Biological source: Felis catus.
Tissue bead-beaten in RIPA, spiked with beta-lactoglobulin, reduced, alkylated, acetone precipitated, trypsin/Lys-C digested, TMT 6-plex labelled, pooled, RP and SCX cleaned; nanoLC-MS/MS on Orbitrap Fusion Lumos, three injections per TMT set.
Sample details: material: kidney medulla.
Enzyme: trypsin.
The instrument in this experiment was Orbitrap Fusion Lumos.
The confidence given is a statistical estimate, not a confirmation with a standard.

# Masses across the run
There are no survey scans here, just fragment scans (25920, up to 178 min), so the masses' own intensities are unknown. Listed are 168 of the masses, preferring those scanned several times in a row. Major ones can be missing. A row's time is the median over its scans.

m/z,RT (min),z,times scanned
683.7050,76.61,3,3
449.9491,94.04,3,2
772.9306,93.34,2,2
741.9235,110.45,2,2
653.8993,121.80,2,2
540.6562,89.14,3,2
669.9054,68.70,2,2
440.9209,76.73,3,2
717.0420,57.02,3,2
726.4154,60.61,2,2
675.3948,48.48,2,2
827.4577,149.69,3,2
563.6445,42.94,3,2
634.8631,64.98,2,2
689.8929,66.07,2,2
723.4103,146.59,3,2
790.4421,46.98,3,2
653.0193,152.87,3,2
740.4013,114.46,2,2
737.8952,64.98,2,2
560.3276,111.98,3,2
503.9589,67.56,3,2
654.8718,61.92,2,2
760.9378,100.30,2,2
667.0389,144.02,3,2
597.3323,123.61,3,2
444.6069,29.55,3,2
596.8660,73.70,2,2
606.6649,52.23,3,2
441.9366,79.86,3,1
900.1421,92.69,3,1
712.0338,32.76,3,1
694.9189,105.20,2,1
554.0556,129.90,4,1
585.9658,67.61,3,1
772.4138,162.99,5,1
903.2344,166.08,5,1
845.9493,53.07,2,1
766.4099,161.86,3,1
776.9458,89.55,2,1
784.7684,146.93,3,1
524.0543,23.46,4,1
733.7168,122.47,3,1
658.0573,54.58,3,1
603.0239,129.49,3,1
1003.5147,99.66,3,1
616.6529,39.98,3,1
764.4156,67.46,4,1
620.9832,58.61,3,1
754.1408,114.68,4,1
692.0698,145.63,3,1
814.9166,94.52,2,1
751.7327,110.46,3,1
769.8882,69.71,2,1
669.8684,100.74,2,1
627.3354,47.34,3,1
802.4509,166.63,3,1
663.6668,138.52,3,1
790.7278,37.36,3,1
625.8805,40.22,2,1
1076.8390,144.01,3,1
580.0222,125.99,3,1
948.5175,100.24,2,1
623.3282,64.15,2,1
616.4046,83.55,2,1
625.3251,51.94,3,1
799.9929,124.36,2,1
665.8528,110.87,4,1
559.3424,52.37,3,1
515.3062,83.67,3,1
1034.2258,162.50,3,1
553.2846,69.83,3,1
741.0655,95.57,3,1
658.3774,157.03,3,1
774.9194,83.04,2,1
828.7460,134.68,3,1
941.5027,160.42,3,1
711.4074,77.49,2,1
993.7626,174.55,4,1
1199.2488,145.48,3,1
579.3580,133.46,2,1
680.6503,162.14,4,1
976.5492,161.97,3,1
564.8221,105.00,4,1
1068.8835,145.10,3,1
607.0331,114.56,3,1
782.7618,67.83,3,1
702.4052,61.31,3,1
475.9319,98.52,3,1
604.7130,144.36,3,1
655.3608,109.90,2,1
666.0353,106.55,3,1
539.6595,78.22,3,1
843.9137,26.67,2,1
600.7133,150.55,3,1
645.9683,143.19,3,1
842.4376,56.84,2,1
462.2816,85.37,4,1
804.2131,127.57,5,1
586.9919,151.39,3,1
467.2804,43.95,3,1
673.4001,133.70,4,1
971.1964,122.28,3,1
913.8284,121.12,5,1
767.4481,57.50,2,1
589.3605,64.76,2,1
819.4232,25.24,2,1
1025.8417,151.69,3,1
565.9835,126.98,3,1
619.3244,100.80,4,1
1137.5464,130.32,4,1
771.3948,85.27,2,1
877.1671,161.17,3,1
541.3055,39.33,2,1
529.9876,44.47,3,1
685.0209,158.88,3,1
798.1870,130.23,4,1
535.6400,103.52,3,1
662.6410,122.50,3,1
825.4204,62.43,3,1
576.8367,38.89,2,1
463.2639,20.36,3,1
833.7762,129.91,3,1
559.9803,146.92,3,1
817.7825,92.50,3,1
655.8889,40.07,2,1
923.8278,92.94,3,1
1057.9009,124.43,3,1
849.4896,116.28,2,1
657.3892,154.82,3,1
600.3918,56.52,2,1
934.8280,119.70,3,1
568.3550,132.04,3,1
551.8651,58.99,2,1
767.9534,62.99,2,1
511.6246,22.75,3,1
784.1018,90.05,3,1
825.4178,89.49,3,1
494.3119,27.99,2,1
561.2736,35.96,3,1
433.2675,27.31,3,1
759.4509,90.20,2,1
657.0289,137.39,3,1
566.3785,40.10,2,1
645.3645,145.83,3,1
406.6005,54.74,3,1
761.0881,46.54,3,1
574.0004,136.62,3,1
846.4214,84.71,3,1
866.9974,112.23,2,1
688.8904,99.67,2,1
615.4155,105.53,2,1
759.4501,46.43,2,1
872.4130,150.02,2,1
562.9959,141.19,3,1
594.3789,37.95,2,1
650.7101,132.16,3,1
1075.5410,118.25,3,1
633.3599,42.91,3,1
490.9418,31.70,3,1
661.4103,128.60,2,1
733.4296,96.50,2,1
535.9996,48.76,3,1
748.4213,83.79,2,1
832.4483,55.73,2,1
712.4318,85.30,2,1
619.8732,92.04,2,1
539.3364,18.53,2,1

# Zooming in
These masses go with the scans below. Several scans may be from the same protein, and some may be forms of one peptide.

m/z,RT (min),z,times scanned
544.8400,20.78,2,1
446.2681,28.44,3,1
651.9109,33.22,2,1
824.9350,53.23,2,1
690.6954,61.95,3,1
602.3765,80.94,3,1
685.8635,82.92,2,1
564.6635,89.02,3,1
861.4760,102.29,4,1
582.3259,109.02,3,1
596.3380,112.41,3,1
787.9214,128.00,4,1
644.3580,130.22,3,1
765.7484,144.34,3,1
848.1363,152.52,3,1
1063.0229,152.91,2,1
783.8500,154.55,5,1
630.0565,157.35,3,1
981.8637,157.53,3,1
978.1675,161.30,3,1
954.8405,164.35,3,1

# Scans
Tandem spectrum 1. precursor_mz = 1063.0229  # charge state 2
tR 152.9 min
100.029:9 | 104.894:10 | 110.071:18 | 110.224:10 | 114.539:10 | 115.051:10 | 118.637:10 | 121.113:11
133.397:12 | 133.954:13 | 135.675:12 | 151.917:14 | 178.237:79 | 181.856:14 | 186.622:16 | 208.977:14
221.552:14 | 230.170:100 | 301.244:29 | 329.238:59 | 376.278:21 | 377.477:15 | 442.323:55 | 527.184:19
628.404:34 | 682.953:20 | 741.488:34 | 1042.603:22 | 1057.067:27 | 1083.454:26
Marked peaks:
* 230.170 = tag ion
* 301.244 = a1
* 329.238 = b1
* 442.323 = b2
* 628.404 = b3
* 741.488 = b4
* 1042.603 = b6
* 1083.454 = y9
Best candidate: [TMT6plex]-VLWLWDC[Carbamidomethyl]DITTTGC[Carbamidomethyl]R (90%)
Source protein: Ribonuclease inhibitor (RNH1, A0ABI7W5Q9)

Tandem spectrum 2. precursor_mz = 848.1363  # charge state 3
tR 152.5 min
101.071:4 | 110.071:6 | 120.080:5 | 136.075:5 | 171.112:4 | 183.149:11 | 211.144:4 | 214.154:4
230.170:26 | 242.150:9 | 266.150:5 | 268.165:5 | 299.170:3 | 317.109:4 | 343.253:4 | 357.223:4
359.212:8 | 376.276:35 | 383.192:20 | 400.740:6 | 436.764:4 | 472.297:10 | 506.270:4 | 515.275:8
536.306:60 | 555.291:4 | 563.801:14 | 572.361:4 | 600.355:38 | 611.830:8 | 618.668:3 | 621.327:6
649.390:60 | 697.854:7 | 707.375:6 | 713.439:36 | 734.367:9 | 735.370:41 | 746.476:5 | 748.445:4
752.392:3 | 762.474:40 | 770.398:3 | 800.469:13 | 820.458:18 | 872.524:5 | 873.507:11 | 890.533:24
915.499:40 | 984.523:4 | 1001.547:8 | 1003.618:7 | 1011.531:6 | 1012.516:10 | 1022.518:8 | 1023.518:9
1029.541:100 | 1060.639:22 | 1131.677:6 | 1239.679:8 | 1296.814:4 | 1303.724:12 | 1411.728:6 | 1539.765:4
Marked peaks:
* 101.071 = Q immonium
* 171.112 = internal-LG
* 183.149 = internal-PL-CO
* 211.144 = internal-PL
* 214.154 = internal-LQ-CO
* 230.170 = tag ion
* 242.150 = internal-LQ
* 268.165 = internal-PLG
* 299.170 = internal-GLQ
* 317.109 = internal-SDN
* 359.212 = b1
* 376.276 = y1
* 383.192 = internal-PLGD
* 472.297 = b2
* 536.306 = y2
* 572.361 = a3
* 600.355 = b3
* 649.390 = y3
* 713.439 = b4
* 762.474 = y4
* 800.469 = b5
* 873.507 = y5-NH3
* 890.533 = y5
* 915.499 = b6
* 1001.547 = a7
* 1003.618 = y6
* 1011.531 = b7-H2O
* 1012.516 = b7-NH3
* 1029.541 = b7
* 1060.639 = y7
* 1131.677 = y8
* 1239.679 = b9
* 1303.724 = y10
* 1411.728 = b11
Best candidate: [TMT6plex]-ELQLSDNPLGDAGLQLLC[Carbamidomethyl]K[TMT6plex] (99%)
Source protein: Ribonuclease inhibitor (RNH1, A0ABI7W5Q9)

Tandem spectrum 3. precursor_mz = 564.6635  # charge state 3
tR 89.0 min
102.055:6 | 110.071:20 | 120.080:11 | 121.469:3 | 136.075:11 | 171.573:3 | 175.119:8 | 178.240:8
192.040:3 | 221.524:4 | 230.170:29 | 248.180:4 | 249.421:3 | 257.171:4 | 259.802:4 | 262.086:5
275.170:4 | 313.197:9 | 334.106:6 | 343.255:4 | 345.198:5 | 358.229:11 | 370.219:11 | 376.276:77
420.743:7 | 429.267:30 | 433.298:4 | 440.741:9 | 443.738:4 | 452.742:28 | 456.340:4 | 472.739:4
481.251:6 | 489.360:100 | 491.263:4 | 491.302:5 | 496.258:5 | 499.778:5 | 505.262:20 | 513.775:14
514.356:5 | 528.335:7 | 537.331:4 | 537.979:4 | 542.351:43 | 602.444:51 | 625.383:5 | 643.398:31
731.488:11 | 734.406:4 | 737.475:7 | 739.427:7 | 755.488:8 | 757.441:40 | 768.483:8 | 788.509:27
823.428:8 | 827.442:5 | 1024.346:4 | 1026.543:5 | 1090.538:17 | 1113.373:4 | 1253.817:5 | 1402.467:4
Marked peaks:
* 102.055 = E immonium
* 230.170 = tag ion
* 262.086 = internal-NM[Oxidation]
* 334.106 = internal-M[Oxidation]GE
* 358.229 = b1
* 376.276 = y1
* 429.267 = b2
* 489.360 = y2
* 514.356 = a3
* 542.351 = b3
* 602.444 = y3
* 625.383 = b4-H2O
* 643.398 = b4
* 731.488 = y4
* 739.427 = b5-H2O
* 757.441 = b5
* 788.509 = y5
* 1026.543 = b8-CH4SO
* 1090.538 = b8
Best candidate: [TMT6plex]-QALTNM[Oxidation]GEILK[TMT6plex] (99%)
Source protein: 2-iminobutanoate/2-iminopropanoate deaminase (A0ABI7YKF6)

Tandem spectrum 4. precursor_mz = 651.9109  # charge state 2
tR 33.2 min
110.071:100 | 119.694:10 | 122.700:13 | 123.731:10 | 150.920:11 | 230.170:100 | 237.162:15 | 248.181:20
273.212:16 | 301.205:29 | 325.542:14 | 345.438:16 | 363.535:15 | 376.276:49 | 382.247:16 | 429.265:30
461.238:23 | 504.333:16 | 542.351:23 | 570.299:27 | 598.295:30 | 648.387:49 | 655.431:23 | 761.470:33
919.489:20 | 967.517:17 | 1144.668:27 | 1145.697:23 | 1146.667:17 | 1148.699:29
Marked peaks:
* 230.170 = tag ion
* 273.212 = a1
* 301.205 = b1
* 376.276 = y1
* 429.265 = b2
* 504.333 = y2
* 542.351 = b3
* 648.387 = y4
* 655.431 = b4
* 761.470 = y5
Best candidate: [TMT6plex]-AQIIGSQK[TMT6plex] (99%)
Source protein: Threonine synthase N-terminal domain-containing protein (THNSL1, A0ABI7YCG1)

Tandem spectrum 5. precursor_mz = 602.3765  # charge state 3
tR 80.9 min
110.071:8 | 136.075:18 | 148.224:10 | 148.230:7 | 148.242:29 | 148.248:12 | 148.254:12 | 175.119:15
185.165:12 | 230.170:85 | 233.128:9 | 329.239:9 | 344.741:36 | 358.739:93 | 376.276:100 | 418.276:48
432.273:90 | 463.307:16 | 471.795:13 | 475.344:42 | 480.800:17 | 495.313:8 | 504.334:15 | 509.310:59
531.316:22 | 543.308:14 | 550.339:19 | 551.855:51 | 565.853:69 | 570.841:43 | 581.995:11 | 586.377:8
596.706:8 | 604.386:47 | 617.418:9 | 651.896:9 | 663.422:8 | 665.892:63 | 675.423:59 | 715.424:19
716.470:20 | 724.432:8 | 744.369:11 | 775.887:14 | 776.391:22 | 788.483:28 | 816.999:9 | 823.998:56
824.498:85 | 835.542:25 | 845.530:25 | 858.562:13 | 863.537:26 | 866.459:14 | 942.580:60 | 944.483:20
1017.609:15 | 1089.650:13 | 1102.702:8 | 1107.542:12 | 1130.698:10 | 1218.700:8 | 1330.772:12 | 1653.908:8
Marked peaks:
* 230.170 = tag ion
* 358.739 = b2^2+
* 376.276 = y1
* 432.273 = b3^2+
* 471.795 = y7^2+
* 475.344 = y2
* 480.800 = b4^2+
* 509.310 = b5^2+
* 565.853 = b6^2+
* 586.377 = y3-H2O
* 596.706 = prec-NH3^3+
* 604.386 = y3
* 665.892 = b8^2+
* 675.423 = y4
* 715.424 = b9^2+
* 716.470 = b2
* 835.542 = a3
* 845.530 = y6
* 863.537 = b3
* 942.580 = y7
* 1017.609 = b5
* 1089.650 = y8
* 1102.702 = a6
* 1130.698 = b6
* 1218.700 = y9
* 1330.772 = b8
Best candidate: [TMT6plex]-K[TMT6plex]EFPGLAEVK[TMT6plex] (99%)
Source protein: protein disulfide-isomerase (TXNDC5, A0ABI7XHH0)

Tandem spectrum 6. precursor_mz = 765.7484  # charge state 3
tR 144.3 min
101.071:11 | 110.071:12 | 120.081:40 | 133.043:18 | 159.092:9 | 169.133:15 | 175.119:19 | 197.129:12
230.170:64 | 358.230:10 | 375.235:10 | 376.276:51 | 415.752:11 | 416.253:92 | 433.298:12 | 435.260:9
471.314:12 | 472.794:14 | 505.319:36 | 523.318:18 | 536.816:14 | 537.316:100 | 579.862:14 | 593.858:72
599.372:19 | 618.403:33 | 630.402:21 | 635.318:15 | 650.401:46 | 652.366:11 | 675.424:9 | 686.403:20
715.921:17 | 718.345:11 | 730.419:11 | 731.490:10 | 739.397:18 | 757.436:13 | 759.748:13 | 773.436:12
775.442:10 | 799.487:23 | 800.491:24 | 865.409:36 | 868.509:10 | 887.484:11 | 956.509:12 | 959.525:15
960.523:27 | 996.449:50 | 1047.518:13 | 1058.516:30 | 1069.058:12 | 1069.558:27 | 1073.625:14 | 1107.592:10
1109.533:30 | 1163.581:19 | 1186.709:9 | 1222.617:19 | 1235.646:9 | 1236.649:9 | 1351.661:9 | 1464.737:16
Marked peaks:
* 175.119 = y1
* 230.170 = tag ion
* 375.235 = y3
* 416.253 = b3^2+
* 472.794 = b4^2+
* 537.316 = b5^2+
* 593.858 = b6^2+
* 635.318 = y5
* 650.401 = b7^2+
* 715.921 = b8^2+
* 757.436 = b9-H2O^2+
* 759.748 = prec-H2O^3+
* 865.409 = y7
* 887.484 = b11-H2O^2+
* 996.449 = y8
* 1073.625 = b5
* 1109.533 = y9
* 1186.709 = b6
* 1222.617 = y10
* 1351.661 = y11
* 1464.737 = y12
Best candidate: [TMT6plex]-K[TMT6plex]EDLELIMTEMEISR (99%)
Source protein: Nascent polypeptide-associated complex subunit alpha-like UBA domain-containing protein (HYPK, A0ABI8ABW3)
Likely also present: [TMT6plex]-QIQSLC[Carbamidomethyl]FQVNNLLEK[TMT6plex]/3 at m/z 764.76, with y1 376.276, b2 471.314, y2 505.319, b3 599.372, y3 618.403, b4 686.403, y4 731.490, b5 799.487, b6 959.525

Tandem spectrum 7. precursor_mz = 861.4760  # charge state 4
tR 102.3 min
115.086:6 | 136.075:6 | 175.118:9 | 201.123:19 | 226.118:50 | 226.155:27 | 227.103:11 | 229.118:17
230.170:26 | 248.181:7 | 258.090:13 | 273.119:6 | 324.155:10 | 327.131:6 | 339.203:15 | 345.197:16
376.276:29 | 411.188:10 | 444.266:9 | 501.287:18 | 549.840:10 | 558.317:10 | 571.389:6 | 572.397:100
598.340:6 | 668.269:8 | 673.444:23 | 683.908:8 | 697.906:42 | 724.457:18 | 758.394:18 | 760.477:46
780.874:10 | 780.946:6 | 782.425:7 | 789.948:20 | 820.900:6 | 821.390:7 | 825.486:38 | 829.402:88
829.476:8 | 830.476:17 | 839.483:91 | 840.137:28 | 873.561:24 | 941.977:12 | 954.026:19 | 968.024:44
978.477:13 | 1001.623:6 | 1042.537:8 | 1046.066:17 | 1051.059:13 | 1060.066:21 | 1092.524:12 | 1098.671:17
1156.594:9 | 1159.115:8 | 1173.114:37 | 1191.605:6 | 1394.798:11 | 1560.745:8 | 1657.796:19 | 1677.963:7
Marked peaks:
* 201.123 = internal-IS
* 226.118 = internal-PQ
* 227.103 = internal-PE
* 230.170 = tag ion
* 258.090 = internal-PC[Carbamidomethyl]
* 324.155 = internal-PEP
* 339.203 = internal-PQI
* 345.197 = b1
* 376.276 = y1
* 411.188 = internal-PSPE
* 444.266 = b2
* 501.287 = b3
* 549.840 = y8^2+
* 572.397 = y3
* 598.340 = b4
* 668.269 = internal-PC[Carbamidomethyl]PSPE
* 673.444 = y4
* 697.906 = b10^2+
* 760.477 = y5
* 780.946 = b12-H2O^2+
* 782.425 = b6
* 789.948 = b12^2+
* 830.476 = b13-H2O^2+
* 839.483 = b13^2+
* 873.561 = y6
* 968.024 = b15^2+
* 1001.623 = y7
* 1051.059 = b17-H2O^2+
* 1060.066 = b17^2+
* 1098.671 = y8
* 1173.114 = b19^2+
* 1394.798 = b10
* 1677.963 = b13
Best candidate: [TMT6plex]-DVGPPSPASK[TMT6plex]PSVPC[Carbamidomethyl]PSPEPQISTPVK[TMT6plex] (99%)
Source protein: Dihydrolipoamide acetyltransferase component of pyruvate dehydrogenase complex (PDHX, A0ABI7YLK9)

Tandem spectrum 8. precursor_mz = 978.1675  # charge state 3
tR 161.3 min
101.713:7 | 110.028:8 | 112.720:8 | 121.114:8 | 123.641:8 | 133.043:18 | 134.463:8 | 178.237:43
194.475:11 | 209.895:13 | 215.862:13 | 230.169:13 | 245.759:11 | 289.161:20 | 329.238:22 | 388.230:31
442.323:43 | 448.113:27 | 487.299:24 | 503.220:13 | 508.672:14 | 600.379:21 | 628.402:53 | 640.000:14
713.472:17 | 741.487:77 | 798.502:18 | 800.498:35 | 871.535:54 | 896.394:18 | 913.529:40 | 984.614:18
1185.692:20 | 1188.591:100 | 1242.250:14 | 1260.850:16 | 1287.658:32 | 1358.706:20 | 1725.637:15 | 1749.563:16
Marked peaks:
* 133.043 = C(cam) immonium
* 230.169 = tag ion
* 289.161 = y2
* 329.238 = b1
* 388.230 = y3
* 442.323 = b2
* 448.113 = internal-GDC[Carbamidomethyl]D
* 487.299 = y4
* 600.379 = y5
* 628.402 = b3
* 713.472 = y6
* 741.487 = b4
* 798.502 = b5
* 800.498 = y7
* 871.535 = y8
* 913.529 = b6
* 984.614 = y9
* 1185.692 = y11
* 1188.591 = b8
* 1287.658 = b9
* 1358.706 = b10
Best candidate: [TMT6plex]-VLWLGDC[Carbamidomethyl]DVAN[Deamidated]GGC[Carbamidomethyl]NSLASLLVVNR (85%)
Source protein: Ribonuclease inhibitor (RNH1, A0ABI7W5Q9)

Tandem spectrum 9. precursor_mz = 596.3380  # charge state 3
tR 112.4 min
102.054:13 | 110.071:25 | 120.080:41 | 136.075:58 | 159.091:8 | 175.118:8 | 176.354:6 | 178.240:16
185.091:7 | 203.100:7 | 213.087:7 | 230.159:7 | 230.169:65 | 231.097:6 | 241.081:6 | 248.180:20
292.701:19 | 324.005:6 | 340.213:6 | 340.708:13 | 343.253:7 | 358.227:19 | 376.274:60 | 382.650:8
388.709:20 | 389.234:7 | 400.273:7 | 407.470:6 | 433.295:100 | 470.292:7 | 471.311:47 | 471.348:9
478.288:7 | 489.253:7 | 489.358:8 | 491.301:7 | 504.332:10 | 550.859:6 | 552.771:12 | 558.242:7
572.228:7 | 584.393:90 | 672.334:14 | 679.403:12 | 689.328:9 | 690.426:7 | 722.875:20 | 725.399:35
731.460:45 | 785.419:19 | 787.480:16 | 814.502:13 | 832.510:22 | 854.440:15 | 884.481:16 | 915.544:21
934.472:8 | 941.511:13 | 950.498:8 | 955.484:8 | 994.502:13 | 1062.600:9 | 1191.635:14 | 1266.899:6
Marked peaks:
* 102.054 = E immonium
* 120.080 = F immonium
* 136.075 = Y immonium
* 185.091 = internal-TT-H2O
* 203.100 = internal-TT
* 213.087 = internal-TE-H2O
* 230.169 = tag ion
* 231.097 = internal-TE
* 358.227 = b1
* 376.274 = y1
* 433.295 = y2
* 471.311 = b2
* 584.393 = b3
* 725.399 = y4
* 731.460 = b4
* 814.502 = b5-H2O
* 832.510 = b5
* 854.440 = y5
* 915.544 = b6-H2O
* 955.484 = y6
* 1062.600 = b7
* 1191.635 = b8
Best candidate: [TMT6plex]-QLIFTTEEYGK[TMT6plex] (99%)
Source protein: Translin associated factor X (TSNAX, A0ABI7XEE0)

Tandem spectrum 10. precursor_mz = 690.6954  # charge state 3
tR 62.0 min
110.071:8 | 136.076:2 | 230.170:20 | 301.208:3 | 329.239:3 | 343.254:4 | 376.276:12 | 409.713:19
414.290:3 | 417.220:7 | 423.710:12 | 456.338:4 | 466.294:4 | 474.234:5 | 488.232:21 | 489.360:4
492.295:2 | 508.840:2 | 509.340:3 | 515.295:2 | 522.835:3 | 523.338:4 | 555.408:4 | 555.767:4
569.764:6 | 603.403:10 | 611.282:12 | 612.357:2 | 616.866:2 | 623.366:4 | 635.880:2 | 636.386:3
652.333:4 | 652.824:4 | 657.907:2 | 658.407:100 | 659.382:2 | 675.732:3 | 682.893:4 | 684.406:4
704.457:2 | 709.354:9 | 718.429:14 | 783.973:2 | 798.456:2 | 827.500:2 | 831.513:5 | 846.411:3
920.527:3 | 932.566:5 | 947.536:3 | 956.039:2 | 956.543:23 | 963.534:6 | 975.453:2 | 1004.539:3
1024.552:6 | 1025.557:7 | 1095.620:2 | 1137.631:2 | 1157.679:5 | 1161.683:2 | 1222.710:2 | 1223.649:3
Marked peaks: -
Best candidate: unidentified

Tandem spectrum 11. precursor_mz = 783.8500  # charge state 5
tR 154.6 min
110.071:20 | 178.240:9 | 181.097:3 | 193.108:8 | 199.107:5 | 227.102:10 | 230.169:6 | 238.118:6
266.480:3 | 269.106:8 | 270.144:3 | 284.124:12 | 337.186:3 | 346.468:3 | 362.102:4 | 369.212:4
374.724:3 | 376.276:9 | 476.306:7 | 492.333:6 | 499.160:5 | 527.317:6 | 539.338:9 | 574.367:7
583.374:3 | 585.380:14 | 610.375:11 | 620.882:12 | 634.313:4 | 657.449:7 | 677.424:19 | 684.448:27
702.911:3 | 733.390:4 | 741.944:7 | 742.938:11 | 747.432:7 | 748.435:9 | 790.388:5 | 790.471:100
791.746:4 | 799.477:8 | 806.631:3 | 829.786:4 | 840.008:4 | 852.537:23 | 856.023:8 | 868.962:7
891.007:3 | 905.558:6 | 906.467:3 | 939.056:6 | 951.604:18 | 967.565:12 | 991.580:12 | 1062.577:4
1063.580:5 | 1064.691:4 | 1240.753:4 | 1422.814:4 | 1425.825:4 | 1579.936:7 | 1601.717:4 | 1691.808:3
Marked peaks:
* 181.097 = internal-PT-H2O
* 199.107 = internal-PT
* 227.102 = internal-PE
* 230.169 = tag ion
* 284.124 = internal-PEG
* 369.212 = internal-LGPT
* 376.276 = y1
* 492.333 = y7^2+
* 527.317 = y13^3+
* 585.380 = b3
* 620.882 = y10^2+
* 657.449 = y4
* 677.424 = y11^2+
* 684.448 = b4
* 741.944 = y12^2+
* 790.471 = y13^2+
* 840.008 = y14^2+
* 852.537 = b6
* 939.056 = y16^2+
* 951.604 = b7
* 967.565 = y17^2+
* 1064.691 = b8
* 1240.753 = y10
* 1579.936 = y13
Best candidate: [TMT6plex]-LLEVPAVLTEQYPEGLGPTVPELGAEGLRPLAK[TMT6plex] (99%)
Source protein: Isochorismatase domain containing 2 (A0ABI7ZZQ1)

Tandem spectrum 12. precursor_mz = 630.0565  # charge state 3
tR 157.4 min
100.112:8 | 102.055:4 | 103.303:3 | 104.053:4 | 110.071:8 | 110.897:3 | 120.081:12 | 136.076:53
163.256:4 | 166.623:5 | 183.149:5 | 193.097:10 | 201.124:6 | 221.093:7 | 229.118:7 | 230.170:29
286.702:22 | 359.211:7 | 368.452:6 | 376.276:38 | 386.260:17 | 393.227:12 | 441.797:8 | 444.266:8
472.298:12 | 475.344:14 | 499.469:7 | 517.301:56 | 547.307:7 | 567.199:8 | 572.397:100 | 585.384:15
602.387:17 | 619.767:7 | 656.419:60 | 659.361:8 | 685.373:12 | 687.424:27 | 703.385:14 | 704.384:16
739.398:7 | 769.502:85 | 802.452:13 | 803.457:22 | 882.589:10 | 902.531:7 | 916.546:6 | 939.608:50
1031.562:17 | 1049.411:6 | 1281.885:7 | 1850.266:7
Marked peaks:
* 102.055 = E immonium
* 136.076 = Y immonium
* 193.097 = internal-GY-CO
* 221.093 = internal-GY
* 230.170 = tag ion
* 286.702 = y3^2+
* 359.211 = b1
* 376.276 = y1
* 472.298 = b2
* 475.344 = y2
* 572.397 = y3
* 585.384 = b3
* 656.419 = b4
* 687.424 = y4
* 769.502 = b5
* 882.589 = b6
* 939.608 = b7
Best candidate: [TMT6plex]-EILALIGYVDPVK[TMT6plex] (99%)
Source protein: PNPLA domain-containing protein (PNPLA8, A0ABI7X529)

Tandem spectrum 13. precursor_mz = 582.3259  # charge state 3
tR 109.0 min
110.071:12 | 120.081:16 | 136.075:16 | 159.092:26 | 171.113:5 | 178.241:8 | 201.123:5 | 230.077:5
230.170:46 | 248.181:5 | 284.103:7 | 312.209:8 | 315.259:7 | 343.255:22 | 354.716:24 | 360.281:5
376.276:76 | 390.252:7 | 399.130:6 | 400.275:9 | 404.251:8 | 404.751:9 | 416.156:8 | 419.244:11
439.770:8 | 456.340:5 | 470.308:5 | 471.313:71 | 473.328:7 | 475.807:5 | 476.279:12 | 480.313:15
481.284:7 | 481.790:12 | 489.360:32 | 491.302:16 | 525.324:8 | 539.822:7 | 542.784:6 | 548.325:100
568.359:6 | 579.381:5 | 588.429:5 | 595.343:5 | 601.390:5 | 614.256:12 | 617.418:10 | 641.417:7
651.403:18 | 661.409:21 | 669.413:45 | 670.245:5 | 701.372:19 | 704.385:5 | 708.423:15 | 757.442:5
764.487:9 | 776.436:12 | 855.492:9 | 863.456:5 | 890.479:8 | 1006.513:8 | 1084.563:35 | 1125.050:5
Marked peaks:
* 159.092 = W immonium
* 171.113 = internal-LG
* 230.077 = internal-ND
* 230.170 = tag ion
* 315.259 = a1
* 343.255 = b1
* 376.276 = y1
* 416.156 = internal-WND
* 471.313 = b2
* 491.302 = y2
* 548.325 = y3
* 614.256 = internal-PTWND
* 641.417 = a4
* 651.403 = b4-H2O
* 661.409 = y4
* 669.413 = b4
* 776.436 = y5
* 855.492 = b5
* 890.479 = y6
* 1084.563 = b7
Best candidate: [TMT6plex]-LQPTWNDLGDK[TMT6plex] (99%)
Source protein: protein disulfide-isomerase (TXNDC5, A0ABI7XHH0)

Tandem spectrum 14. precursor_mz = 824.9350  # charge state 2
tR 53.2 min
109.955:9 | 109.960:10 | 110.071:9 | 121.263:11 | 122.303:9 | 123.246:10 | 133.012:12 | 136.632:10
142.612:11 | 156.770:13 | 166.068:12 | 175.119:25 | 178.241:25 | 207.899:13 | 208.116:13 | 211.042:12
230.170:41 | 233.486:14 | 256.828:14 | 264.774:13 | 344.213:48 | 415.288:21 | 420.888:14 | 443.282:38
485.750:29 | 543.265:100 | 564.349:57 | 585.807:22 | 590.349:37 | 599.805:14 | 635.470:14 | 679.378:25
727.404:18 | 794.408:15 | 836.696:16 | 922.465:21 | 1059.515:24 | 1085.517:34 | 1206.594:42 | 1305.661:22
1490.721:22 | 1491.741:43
Marked peaks:
* 110.071 = H immonium
* 175.119 = y1
* 230.170 = tag ion
* 344.213 = b1
* 415.288 = a2
* 443.282 = b2
* 485.750 = b6^2+
* 543.265 = b7^2+
* 564.349 = y4
* 590.349 = b3
* 599.805 = b8^2+
* 679.378 = y5
* 727.404 = b4
* 794.408 = y6
* 922.465 = y7
* 1059.515 = y8
* 1085.517 = b7
* 1206.594 = y9
* 1305.661 = y10
Best candidate: [TMT6plex]-NVFHQDDIIYR (99%)
Source protein: Cytochrome P450 family 4 subfamily A member 11 (CYP4A11, A0ABI7ZPL5)

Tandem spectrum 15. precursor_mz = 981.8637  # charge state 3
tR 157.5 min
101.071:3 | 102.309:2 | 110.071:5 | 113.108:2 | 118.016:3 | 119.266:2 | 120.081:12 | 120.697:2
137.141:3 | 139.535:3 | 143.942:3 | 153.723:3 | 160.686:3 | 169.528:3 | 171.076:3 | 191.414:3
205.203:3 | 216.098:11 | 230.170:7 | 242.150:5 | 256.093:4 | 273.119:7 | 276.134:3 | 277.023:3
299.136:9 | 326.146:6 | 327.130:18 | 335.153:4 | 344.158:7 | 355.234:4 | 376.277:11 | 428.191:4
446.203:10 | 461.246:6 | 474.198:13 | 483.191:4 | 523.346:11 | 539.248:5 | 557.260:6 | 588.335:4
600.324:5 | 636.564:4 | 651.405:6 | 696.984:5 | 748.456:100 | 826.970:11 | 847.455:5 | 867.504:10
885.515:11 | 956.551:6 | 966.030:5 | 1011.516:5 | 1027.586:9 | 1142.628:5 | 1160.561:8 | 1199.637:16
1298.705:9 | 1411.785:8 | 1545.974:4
Marked peaks:
* 101.071 = a1
* 110.071 = H immonium
* 120.081 = F immonium
* 216.098 = b2
* 230.170 = tag ion
* 242.150 = internal-LQ
* 256.093 = b3-NH3
* 273.119 = b3
* 276.134 = internal-QF
* 326.146 = b4-H2O
* 327.130 = b4-NH3
* 344.158 = b4
* 355.234 = internal-ILQ
* 376.277 = y1
* 474.198 = b5-NH3
* 523.346 = y2
* 600.324 = y9^2+
* 651.405 = y3
* 748.456 = y4
* 826.970 = y13^2+
* 885.515 = y5
* 956.551 = y6
* 1027.586 = y7
* 1142.628 = y8
* 1160.561 = b12-H2O
* 1199.637 = y9
* 1298.705 = y10
* 1411.785 = y11
Best candidate: QSGAFLSTSEGLILQLVGDAAHPQFK[TMT6plex] (99%)
Source protein: Isochorismatase domain containing 2 (A0ABI7ZZQ1)

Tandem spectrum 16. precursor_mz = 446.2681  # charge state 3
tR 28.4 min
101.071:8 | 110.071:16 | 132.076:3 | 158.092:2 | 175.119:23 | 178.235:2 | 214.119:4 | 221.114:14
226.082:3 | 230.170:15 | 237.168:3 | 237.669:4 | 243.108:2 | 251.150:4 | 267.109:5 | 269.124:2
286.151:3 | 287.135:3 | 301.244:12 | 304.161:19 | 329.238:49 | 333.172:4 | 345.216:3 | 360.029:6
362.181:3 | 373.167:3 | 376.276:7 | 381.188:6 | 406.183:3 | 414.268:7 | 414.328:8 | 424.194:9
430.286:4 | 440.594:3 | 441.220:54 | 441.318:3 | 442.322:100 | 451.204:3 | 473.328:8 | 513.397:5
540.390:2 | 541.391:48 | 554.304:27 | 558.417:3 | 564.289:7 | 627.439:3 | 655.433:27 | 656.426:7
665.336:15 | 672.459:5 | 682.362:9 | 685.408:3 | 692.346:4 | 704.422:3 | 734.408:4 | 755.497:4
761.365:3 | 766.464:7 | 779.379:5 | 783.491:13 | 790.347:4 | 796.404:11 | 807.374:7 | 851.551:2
Marked peaks:
* 101.071 = Q immonium
* 110.071 = H immonium
* 158.092 = y1-NH3
* 175.119 = y1
* 214.119 = internal-VN
* 221.114 = y3^2+
* 230.170 = tag ion
* 243.108 = internal-NQ
* 251.150 = internal-LH
* 267.109 = internal-HE
* 286.151 = y2-H2O
* 287.135 = y2-NH3
* 301.244 = a1
* 304.161 = y2
* 329.238 = b1
* 333.172 = y5-NH3^2+
* 414.328 = a2
* 424.194 = y3-NH3
* 440.594 = prec-NH3^3+
* 441.220 = y3
* 442.322 = b2
* 513.397 = a3
* 541.391 = b3
* 554.304 = y4
* 627.439 = a4
* 655.433 = b4
* 665.336 = y5-NH3
* 682.362 = y5
* 755.497 = a5
* 766.464 = b5-NH3
* 779.379 = y6-NH3
* 783.491 = b5
* 796.404 = y6
Best candidate: [TMT6plex]-VLVNQLHER (99%)
Source protein: methylcrotonoyl-CoA carboxylase (MCCC2, A0ABI8ABF5)

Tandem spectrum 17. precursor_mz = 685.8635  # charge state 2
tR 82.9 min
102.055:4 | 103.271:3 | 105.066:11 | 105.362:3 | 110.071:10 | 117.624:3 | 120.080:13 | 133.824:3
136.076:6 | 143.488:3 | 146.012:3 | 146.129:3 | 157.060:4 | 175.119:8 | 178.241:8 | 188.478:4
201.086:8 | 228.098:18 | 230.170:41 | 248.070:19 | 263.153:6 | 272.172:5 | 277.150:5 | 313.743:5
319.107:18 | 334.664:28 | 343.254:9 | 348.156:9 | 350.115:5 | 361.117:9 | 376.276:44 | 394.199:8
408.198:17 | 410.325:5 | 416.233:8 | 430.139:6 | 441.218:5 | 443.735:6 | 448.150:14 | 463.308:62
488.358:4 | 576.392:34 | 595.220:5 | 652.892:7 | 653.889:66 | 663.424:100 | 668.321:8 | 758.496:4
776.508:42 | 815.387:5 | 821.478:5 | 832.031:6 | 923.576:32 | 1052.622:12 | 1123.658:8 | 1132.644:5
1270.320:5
Marked peaks:
* 102.055 = E immonium
* 120.080 = F immonium
* 201.086 = internal-AE
* 230.170 = tag ion
* 248.070 = b2
* 319.107 = b3
* 348.156 = internal-AEF
* 361.117 = internal-C[Carbamidomethyl]AE
* 376.276 = y1
* 430.139 = b4-H2O
* 448.150 = b4
* 463.308 = y2
* 576.392 = y3
* 595.220 = b5
* 663.424 = y4
* 758.496 = y5-H2O
* 776.508 = y5
* 923.576 = y6
* 1052.622 = y7
* 1123.658 = y8
Best candidate: SC[Carbamidomethyl]AEFLSLSK[TMT6plex] (99%)
Source protein: ATP synthase peripheral stalk subunit d, mitochondrial (ATP5PD, A0ABI8AL43)

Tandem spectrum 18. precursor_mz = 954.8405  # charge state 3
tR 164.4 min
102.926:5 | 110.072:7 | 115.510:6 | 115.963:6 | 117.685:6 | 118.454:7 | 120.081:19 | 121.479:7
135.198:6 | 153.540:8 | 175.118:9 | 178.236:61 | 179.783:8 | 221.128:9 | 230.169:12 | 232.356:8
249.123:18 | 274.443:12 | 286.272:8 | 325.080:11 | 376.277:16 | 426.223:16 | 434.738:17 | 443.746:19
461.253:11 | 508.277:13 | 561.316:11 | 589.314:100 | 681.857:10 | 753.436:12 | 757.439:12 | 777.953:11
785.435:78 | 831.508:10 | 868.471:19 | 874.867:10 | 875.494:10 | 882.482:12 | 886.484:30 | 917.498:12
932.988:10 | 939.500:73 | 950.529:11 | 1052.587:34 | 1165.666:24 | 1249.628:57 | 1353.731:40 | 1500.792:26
Marked peaks:
* 110.072 = H immonium
* 120.081 = F immonium
* 175.118 = y1
* 221.128 = internal-TF-CO
* 230.169 = tag ion
* 249.123 = internal-TF
* 426.223 = y3
* 461.253 = b3
* 561.316 = a4
* 589.314 = b4
* 753.436 = y6
* 757.439 = a6
* 785.435 = b6
* 868.471 = b7-H2O
* 882.482 = y7
* 886.484 = b7
* 939.500 = y8
* 1052.587 = y9
* 1165.666 = y10
* 1249.628 = b10
* 1353.731 = y12
* 1500.792 = y13
Best candidate: [TMT6plex]-SSGQPVTFTDIFGMLIGETLIHNR (99%)
Source protein: Phospholipase A2 (PLA2G4A, A0ABI7WBN1)

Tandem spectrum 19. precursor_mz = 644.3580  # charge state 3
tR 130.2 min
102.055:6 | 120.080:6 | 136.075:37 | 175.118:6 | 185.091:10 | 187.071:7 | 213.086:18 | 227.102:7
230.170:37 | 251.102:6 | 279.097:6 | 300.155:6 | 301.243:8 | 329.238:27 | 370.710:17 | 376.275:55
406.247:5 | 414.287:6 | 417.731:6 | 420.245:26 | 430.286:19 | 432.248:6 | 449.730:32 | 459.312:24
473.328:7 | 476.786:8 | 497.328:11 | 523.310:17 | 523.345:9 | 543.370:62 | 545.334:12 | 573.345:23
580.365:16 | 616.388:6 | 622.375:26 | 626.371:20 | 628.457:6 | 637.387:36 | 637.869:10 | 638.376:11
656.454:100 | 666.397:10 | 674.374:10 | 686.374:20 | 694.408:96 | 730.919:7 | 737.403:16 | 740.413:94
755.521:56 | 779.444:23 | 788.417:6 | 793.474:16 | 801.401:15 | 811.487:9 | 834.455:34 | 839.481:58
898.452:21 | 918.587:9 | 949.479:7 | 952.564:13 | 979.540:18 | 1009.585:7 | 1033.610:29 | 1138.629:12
Marked peaks:
* 136.075 = Y immonium
* 230.170 = tag ion
* 301.243 = a1
* 329.238 = b1
* 376.275 = y1
* 417.731 = y5-CH4SO^2+
* 430.286 = b2
* 449.730 = y5^2+
* 459.312 = y2-CH4SO
* 523.310 = y2
* 543.370 = b3
* 622.375 = y3-CH4SO
* 628.457 = a4
* 656.454 = b4
* 686.374 = y3
* 737.403 = y4-CH4SO
* 755.521 = b5
* 801.401 = y4
* 834.455 = y5-CH4SO
* 898.452 = y5
* 918.587 = b6
* 949.479 = y6-CH4SO
* 1033.610 = b7
Best candidate: [TMT6plex]-VTLIVYDPDYM[Oxidation]K[TMT6plex] (99%)
Source protein: Cytochrome P450 family 4 subfamily A member 11 (CYP4A11, A0ABI7ZPL5)
Likely also present: [TMT6plex]-VPAENVLGEVGGGFK[TMT6plex]/3 at m/z 644.37, with b3 497.328, y2 523.345, y3 580.365, b4 626.371, y4 637.387, y5 694.408, b5 740.413, y6 793.474, b6 839.481, b7 952.564, y8 979.540, b8 1009.585, b9 1138.629

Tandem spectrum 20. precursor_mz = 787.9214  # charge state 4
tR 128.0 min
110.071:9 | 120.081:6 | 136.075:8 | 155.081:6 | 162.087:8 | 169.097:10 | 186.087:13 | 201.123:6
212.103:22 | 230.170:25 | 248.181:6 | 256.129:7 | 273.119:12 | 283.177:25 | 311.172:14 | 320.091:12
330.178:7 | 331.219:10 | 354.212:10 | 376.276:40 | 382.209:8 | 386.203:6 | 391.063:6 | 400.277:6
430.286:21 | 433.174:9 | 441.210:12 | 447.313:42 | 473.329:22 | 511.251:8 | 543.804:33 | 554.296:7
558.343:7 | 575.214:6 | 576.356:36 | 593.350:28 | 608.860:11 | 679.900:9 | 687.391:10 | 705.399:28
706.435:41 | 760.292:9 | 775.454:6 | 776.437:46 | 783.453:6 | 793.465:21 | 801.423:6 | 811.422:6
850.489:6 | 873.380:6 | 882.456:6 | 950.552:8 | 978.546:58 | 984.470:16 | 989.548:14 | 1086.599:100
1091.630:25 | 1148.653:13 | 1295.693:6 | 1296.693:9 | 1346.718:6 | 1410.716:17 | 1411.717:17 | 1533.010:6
Marked peaks:
* 136.075 = Y immonium
* 155.081 = internal-PG
* 169.097 = internal-PA
* 186.087 = internal-GQ
* 201.123 = internal-IS
* 212.103 = internal-PGG
* 230.170 = tag ion
* 256.129 = internal-PAS
* 273.119 = internal-SGQ
* 311.172 = internal-VPGG
* 320.091 = internal-GM[Oxidation]D
* 331.219 = b1
* 376.276 = y1
* 382.209 = internal-PGGVA
* 386.203 = internal-ISGQ
* 430.286 = b2
* 433.174 = internal-IGM[Oxidation]D
* 441.210 = internal-PASGQ
* 447.313 = y2
* 511.251 = internal-PGGVAE
* 543.804 = y9^2+
* 554.296 = internal-PASGQL
* 558.343 = y3-H2O
* 576.356 = y3
* 593.350 = b3
* 687.391 = y4-H2O
* 705.399 = y4
* 706.435 = b4
* 775.454 = b5-H2O
* 776.437 = y5
* 793.465 = b5
* 850.489 = b6
* 950.552 = a7
* 978.546 = b7
* 989.548 = y8
* 1086.599 = y9
* 1091.630 = b8
* 1148.653 = b9
* 1295.693 = b10
* 1296.693 = b10 13C
* 1346.718 = b11-CH4SO
* 1410.716 = b11
* 1411.717 = b11 13C
Best candidate: [TMT6plex]-TVYISGQIGM[Oxidation]DPASGQLVPGGVAEEAK[TMT6plex] (99%)
Source protein: 2-iminobutanoate/2-iminopropanoate deaminase (A0ABI7YKF6)

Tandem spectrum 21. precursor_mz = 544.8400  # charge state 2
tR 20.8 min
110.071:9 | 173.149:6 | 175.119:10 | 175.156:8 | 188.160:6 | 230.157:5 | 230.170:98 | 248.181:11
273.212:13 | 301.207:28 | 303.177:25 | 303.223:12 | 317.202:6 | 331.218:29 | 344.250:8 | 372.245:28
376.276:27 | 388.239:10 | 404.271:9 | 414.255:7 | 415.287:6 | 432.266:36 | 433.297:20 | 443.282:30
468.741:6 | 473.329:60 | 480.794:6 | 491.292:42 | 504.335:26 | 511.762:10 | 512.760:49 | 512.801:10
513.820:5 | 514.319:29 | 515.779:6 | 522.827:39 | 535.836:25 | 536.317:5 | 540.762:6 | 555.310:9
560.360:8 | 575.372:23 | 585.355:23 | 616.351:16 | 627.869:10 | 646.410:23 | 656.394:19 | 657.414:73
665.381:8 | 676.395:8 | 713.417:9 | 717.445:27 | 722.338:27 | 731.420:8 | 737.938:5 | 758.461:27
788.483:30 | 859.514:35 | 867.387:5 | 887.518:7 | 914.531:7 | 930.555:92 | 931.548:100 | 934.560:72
Marked peaks:
* 230.170 = tag ion
* 273.212 = a1
* 301.207 = b1
* 344.250 = a2
* 372.245 = b2
* 376.276 = y1
* 415.287 = a3
* 433.297 = y2
* 443.282 = b3
* 504.335 = y3
* 514.319 = b4
* 535.836 = prec-H2O^2+
* 575.372 = y4
* 585.355 = b5
* 646.410 = y5
* 656.394 = b6
* 713.417 = b7
* 717.445 = y6
* 788.483 = y7
Best candidate: [TMT6plex]-AAAAAAGK[TMT6plex] (90%)
Source protein: H15 domain-containing protein (H1-3, A0ABI7Y5R8)

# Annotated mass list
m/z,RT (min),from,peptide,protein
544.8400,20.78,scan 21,[TMT6plex]-AAAAAAGK[TMT6plex],H1-3
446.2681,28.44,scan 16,[TMT6plex]-VLVNQLHER,MCCC2
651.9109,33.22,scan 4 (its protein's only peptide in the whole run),[TMT6plex]-AQIIGSQK[TMT6plex],THNSL1 (rests on one peptide)
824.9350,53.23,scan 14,[TMT6plex]-NVFHQDDIIYR,CYP4A11
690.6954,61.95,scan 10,unknown,-
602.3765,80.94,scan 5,[TMT6plex]-K[TMT6plex]EFPGLAEVK[TMT6plex],TXNDC5
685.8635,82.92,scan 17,SC[Carbamidomethyl]AEFLSLSK[TMT6plex],ATP5PD
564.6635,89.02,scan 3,[TMT6plex]-QALTNM[Oxidation]GEILK[TMT6plex],2-iminobutanoate/2-iminopropanoate deaminase (A0ABI7YKF6)
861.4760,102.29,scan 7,[TMT6plex]-DVGPPSPASK[TMT6plex]PSVPC[Carbamidomethyl]PSPEPQISTPVK[TMT6plex],PDHX
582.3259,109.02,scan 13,[TMT6plex]-LQPTWNDLGDK[TMT6plex],TXNDC5
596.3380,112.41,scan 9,[TMT6plex]-QLIFTTEEYGK[TMT6plex],TSNAX
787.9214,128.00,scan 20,[TMT6plex]-TVYISGQIGM[Oxidation]DPASGQLVPGGVAEEAK[TMT6plex],2-iminobutanoate/2-iminopropanoate deaminase (A0ABI7YKF6)
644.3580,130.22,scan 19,[TMT6plex]-VTLIVYDPDYM[Oxidation]K[TMT6plex],CYP4A11
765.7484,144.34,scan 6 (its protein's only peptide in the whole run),[TMT6plex]-K[TMT6plex]EDLELIMTEMEISR,HYPK (rests on one peptide)
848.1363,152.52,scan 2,[TMT6plex]-ELQLSDNPLGDAGLQLLC[Carbamidomethyl]K[TMT6plex],RNH1
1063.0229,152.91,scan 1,[TMT6plex]-VLWLWDC[Carbamidomethyl]DITTTGC[Carbamidomethyl]R,RNH1
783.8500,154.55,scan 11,[TMT6plex]-LLEVPAVLTEQYPEGLGPTVPELGAEGLRPLAK[TMT6plex],Isochorismatase domain containing 2 (A0ABI7ZZQ1)
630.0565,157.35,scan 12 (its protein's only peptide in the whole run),[TMT6plex]-EILALIGYVDPVK[TMT6plex],PNPLA8 (rests on one peptide)
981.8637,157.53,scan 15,QSGAFLSTSEGLILQLVGDAAHPQFK[TMT6plex],Isochorismatase domain containing 2 (A0ABI7ZZQ1)
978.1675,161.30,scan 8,[TMT6plex]-VLWLGDC[Carbamidomethyl]DVAN[Deamidated]GGC[Carbamidomethyl]NSLASLLVVNR,RNH1
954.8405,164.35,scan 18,[TMT6plex]-SSGQPVTFTDIFGMLIGETLIHNR,PLA2G4A

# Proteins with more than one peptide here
- Scans 1, 2 and 8: 3 peptides of Ribonuclease inhibitor (RNH1, A0ABI7W5Q9). These scans cover residues 155-173, 298-312 and 412-436 of its 499 residues.
- Scans 3 and 20: 2 peptides of 2-iminobutanoate/2-iminopropanoate deaminase (A0ABI7YKF6). These scans cover residues 194-231 of its 301 residues.
- Scans 5 and 13: 2 peptides of protein disulfide-isomerase (TXNDC5, A0ABI7XHH0). These scans cover residues 98-108 and 368-377 of its 434 residues.
- Scans 11 and 15: 2 peptides of Isochorismatase domain containing 2 (A0ABI7ZZQ1). These scans cover residues 49-81 and 152-177 of its 441 residues.
- Scans 14 and 19: 2 peptides of Cytochrome P450 family 4 subfamily A member 11 (CYP4A11, A0ABI7ZPL5). These scans cover residues 95-106 and 234-244 of its 510 residues.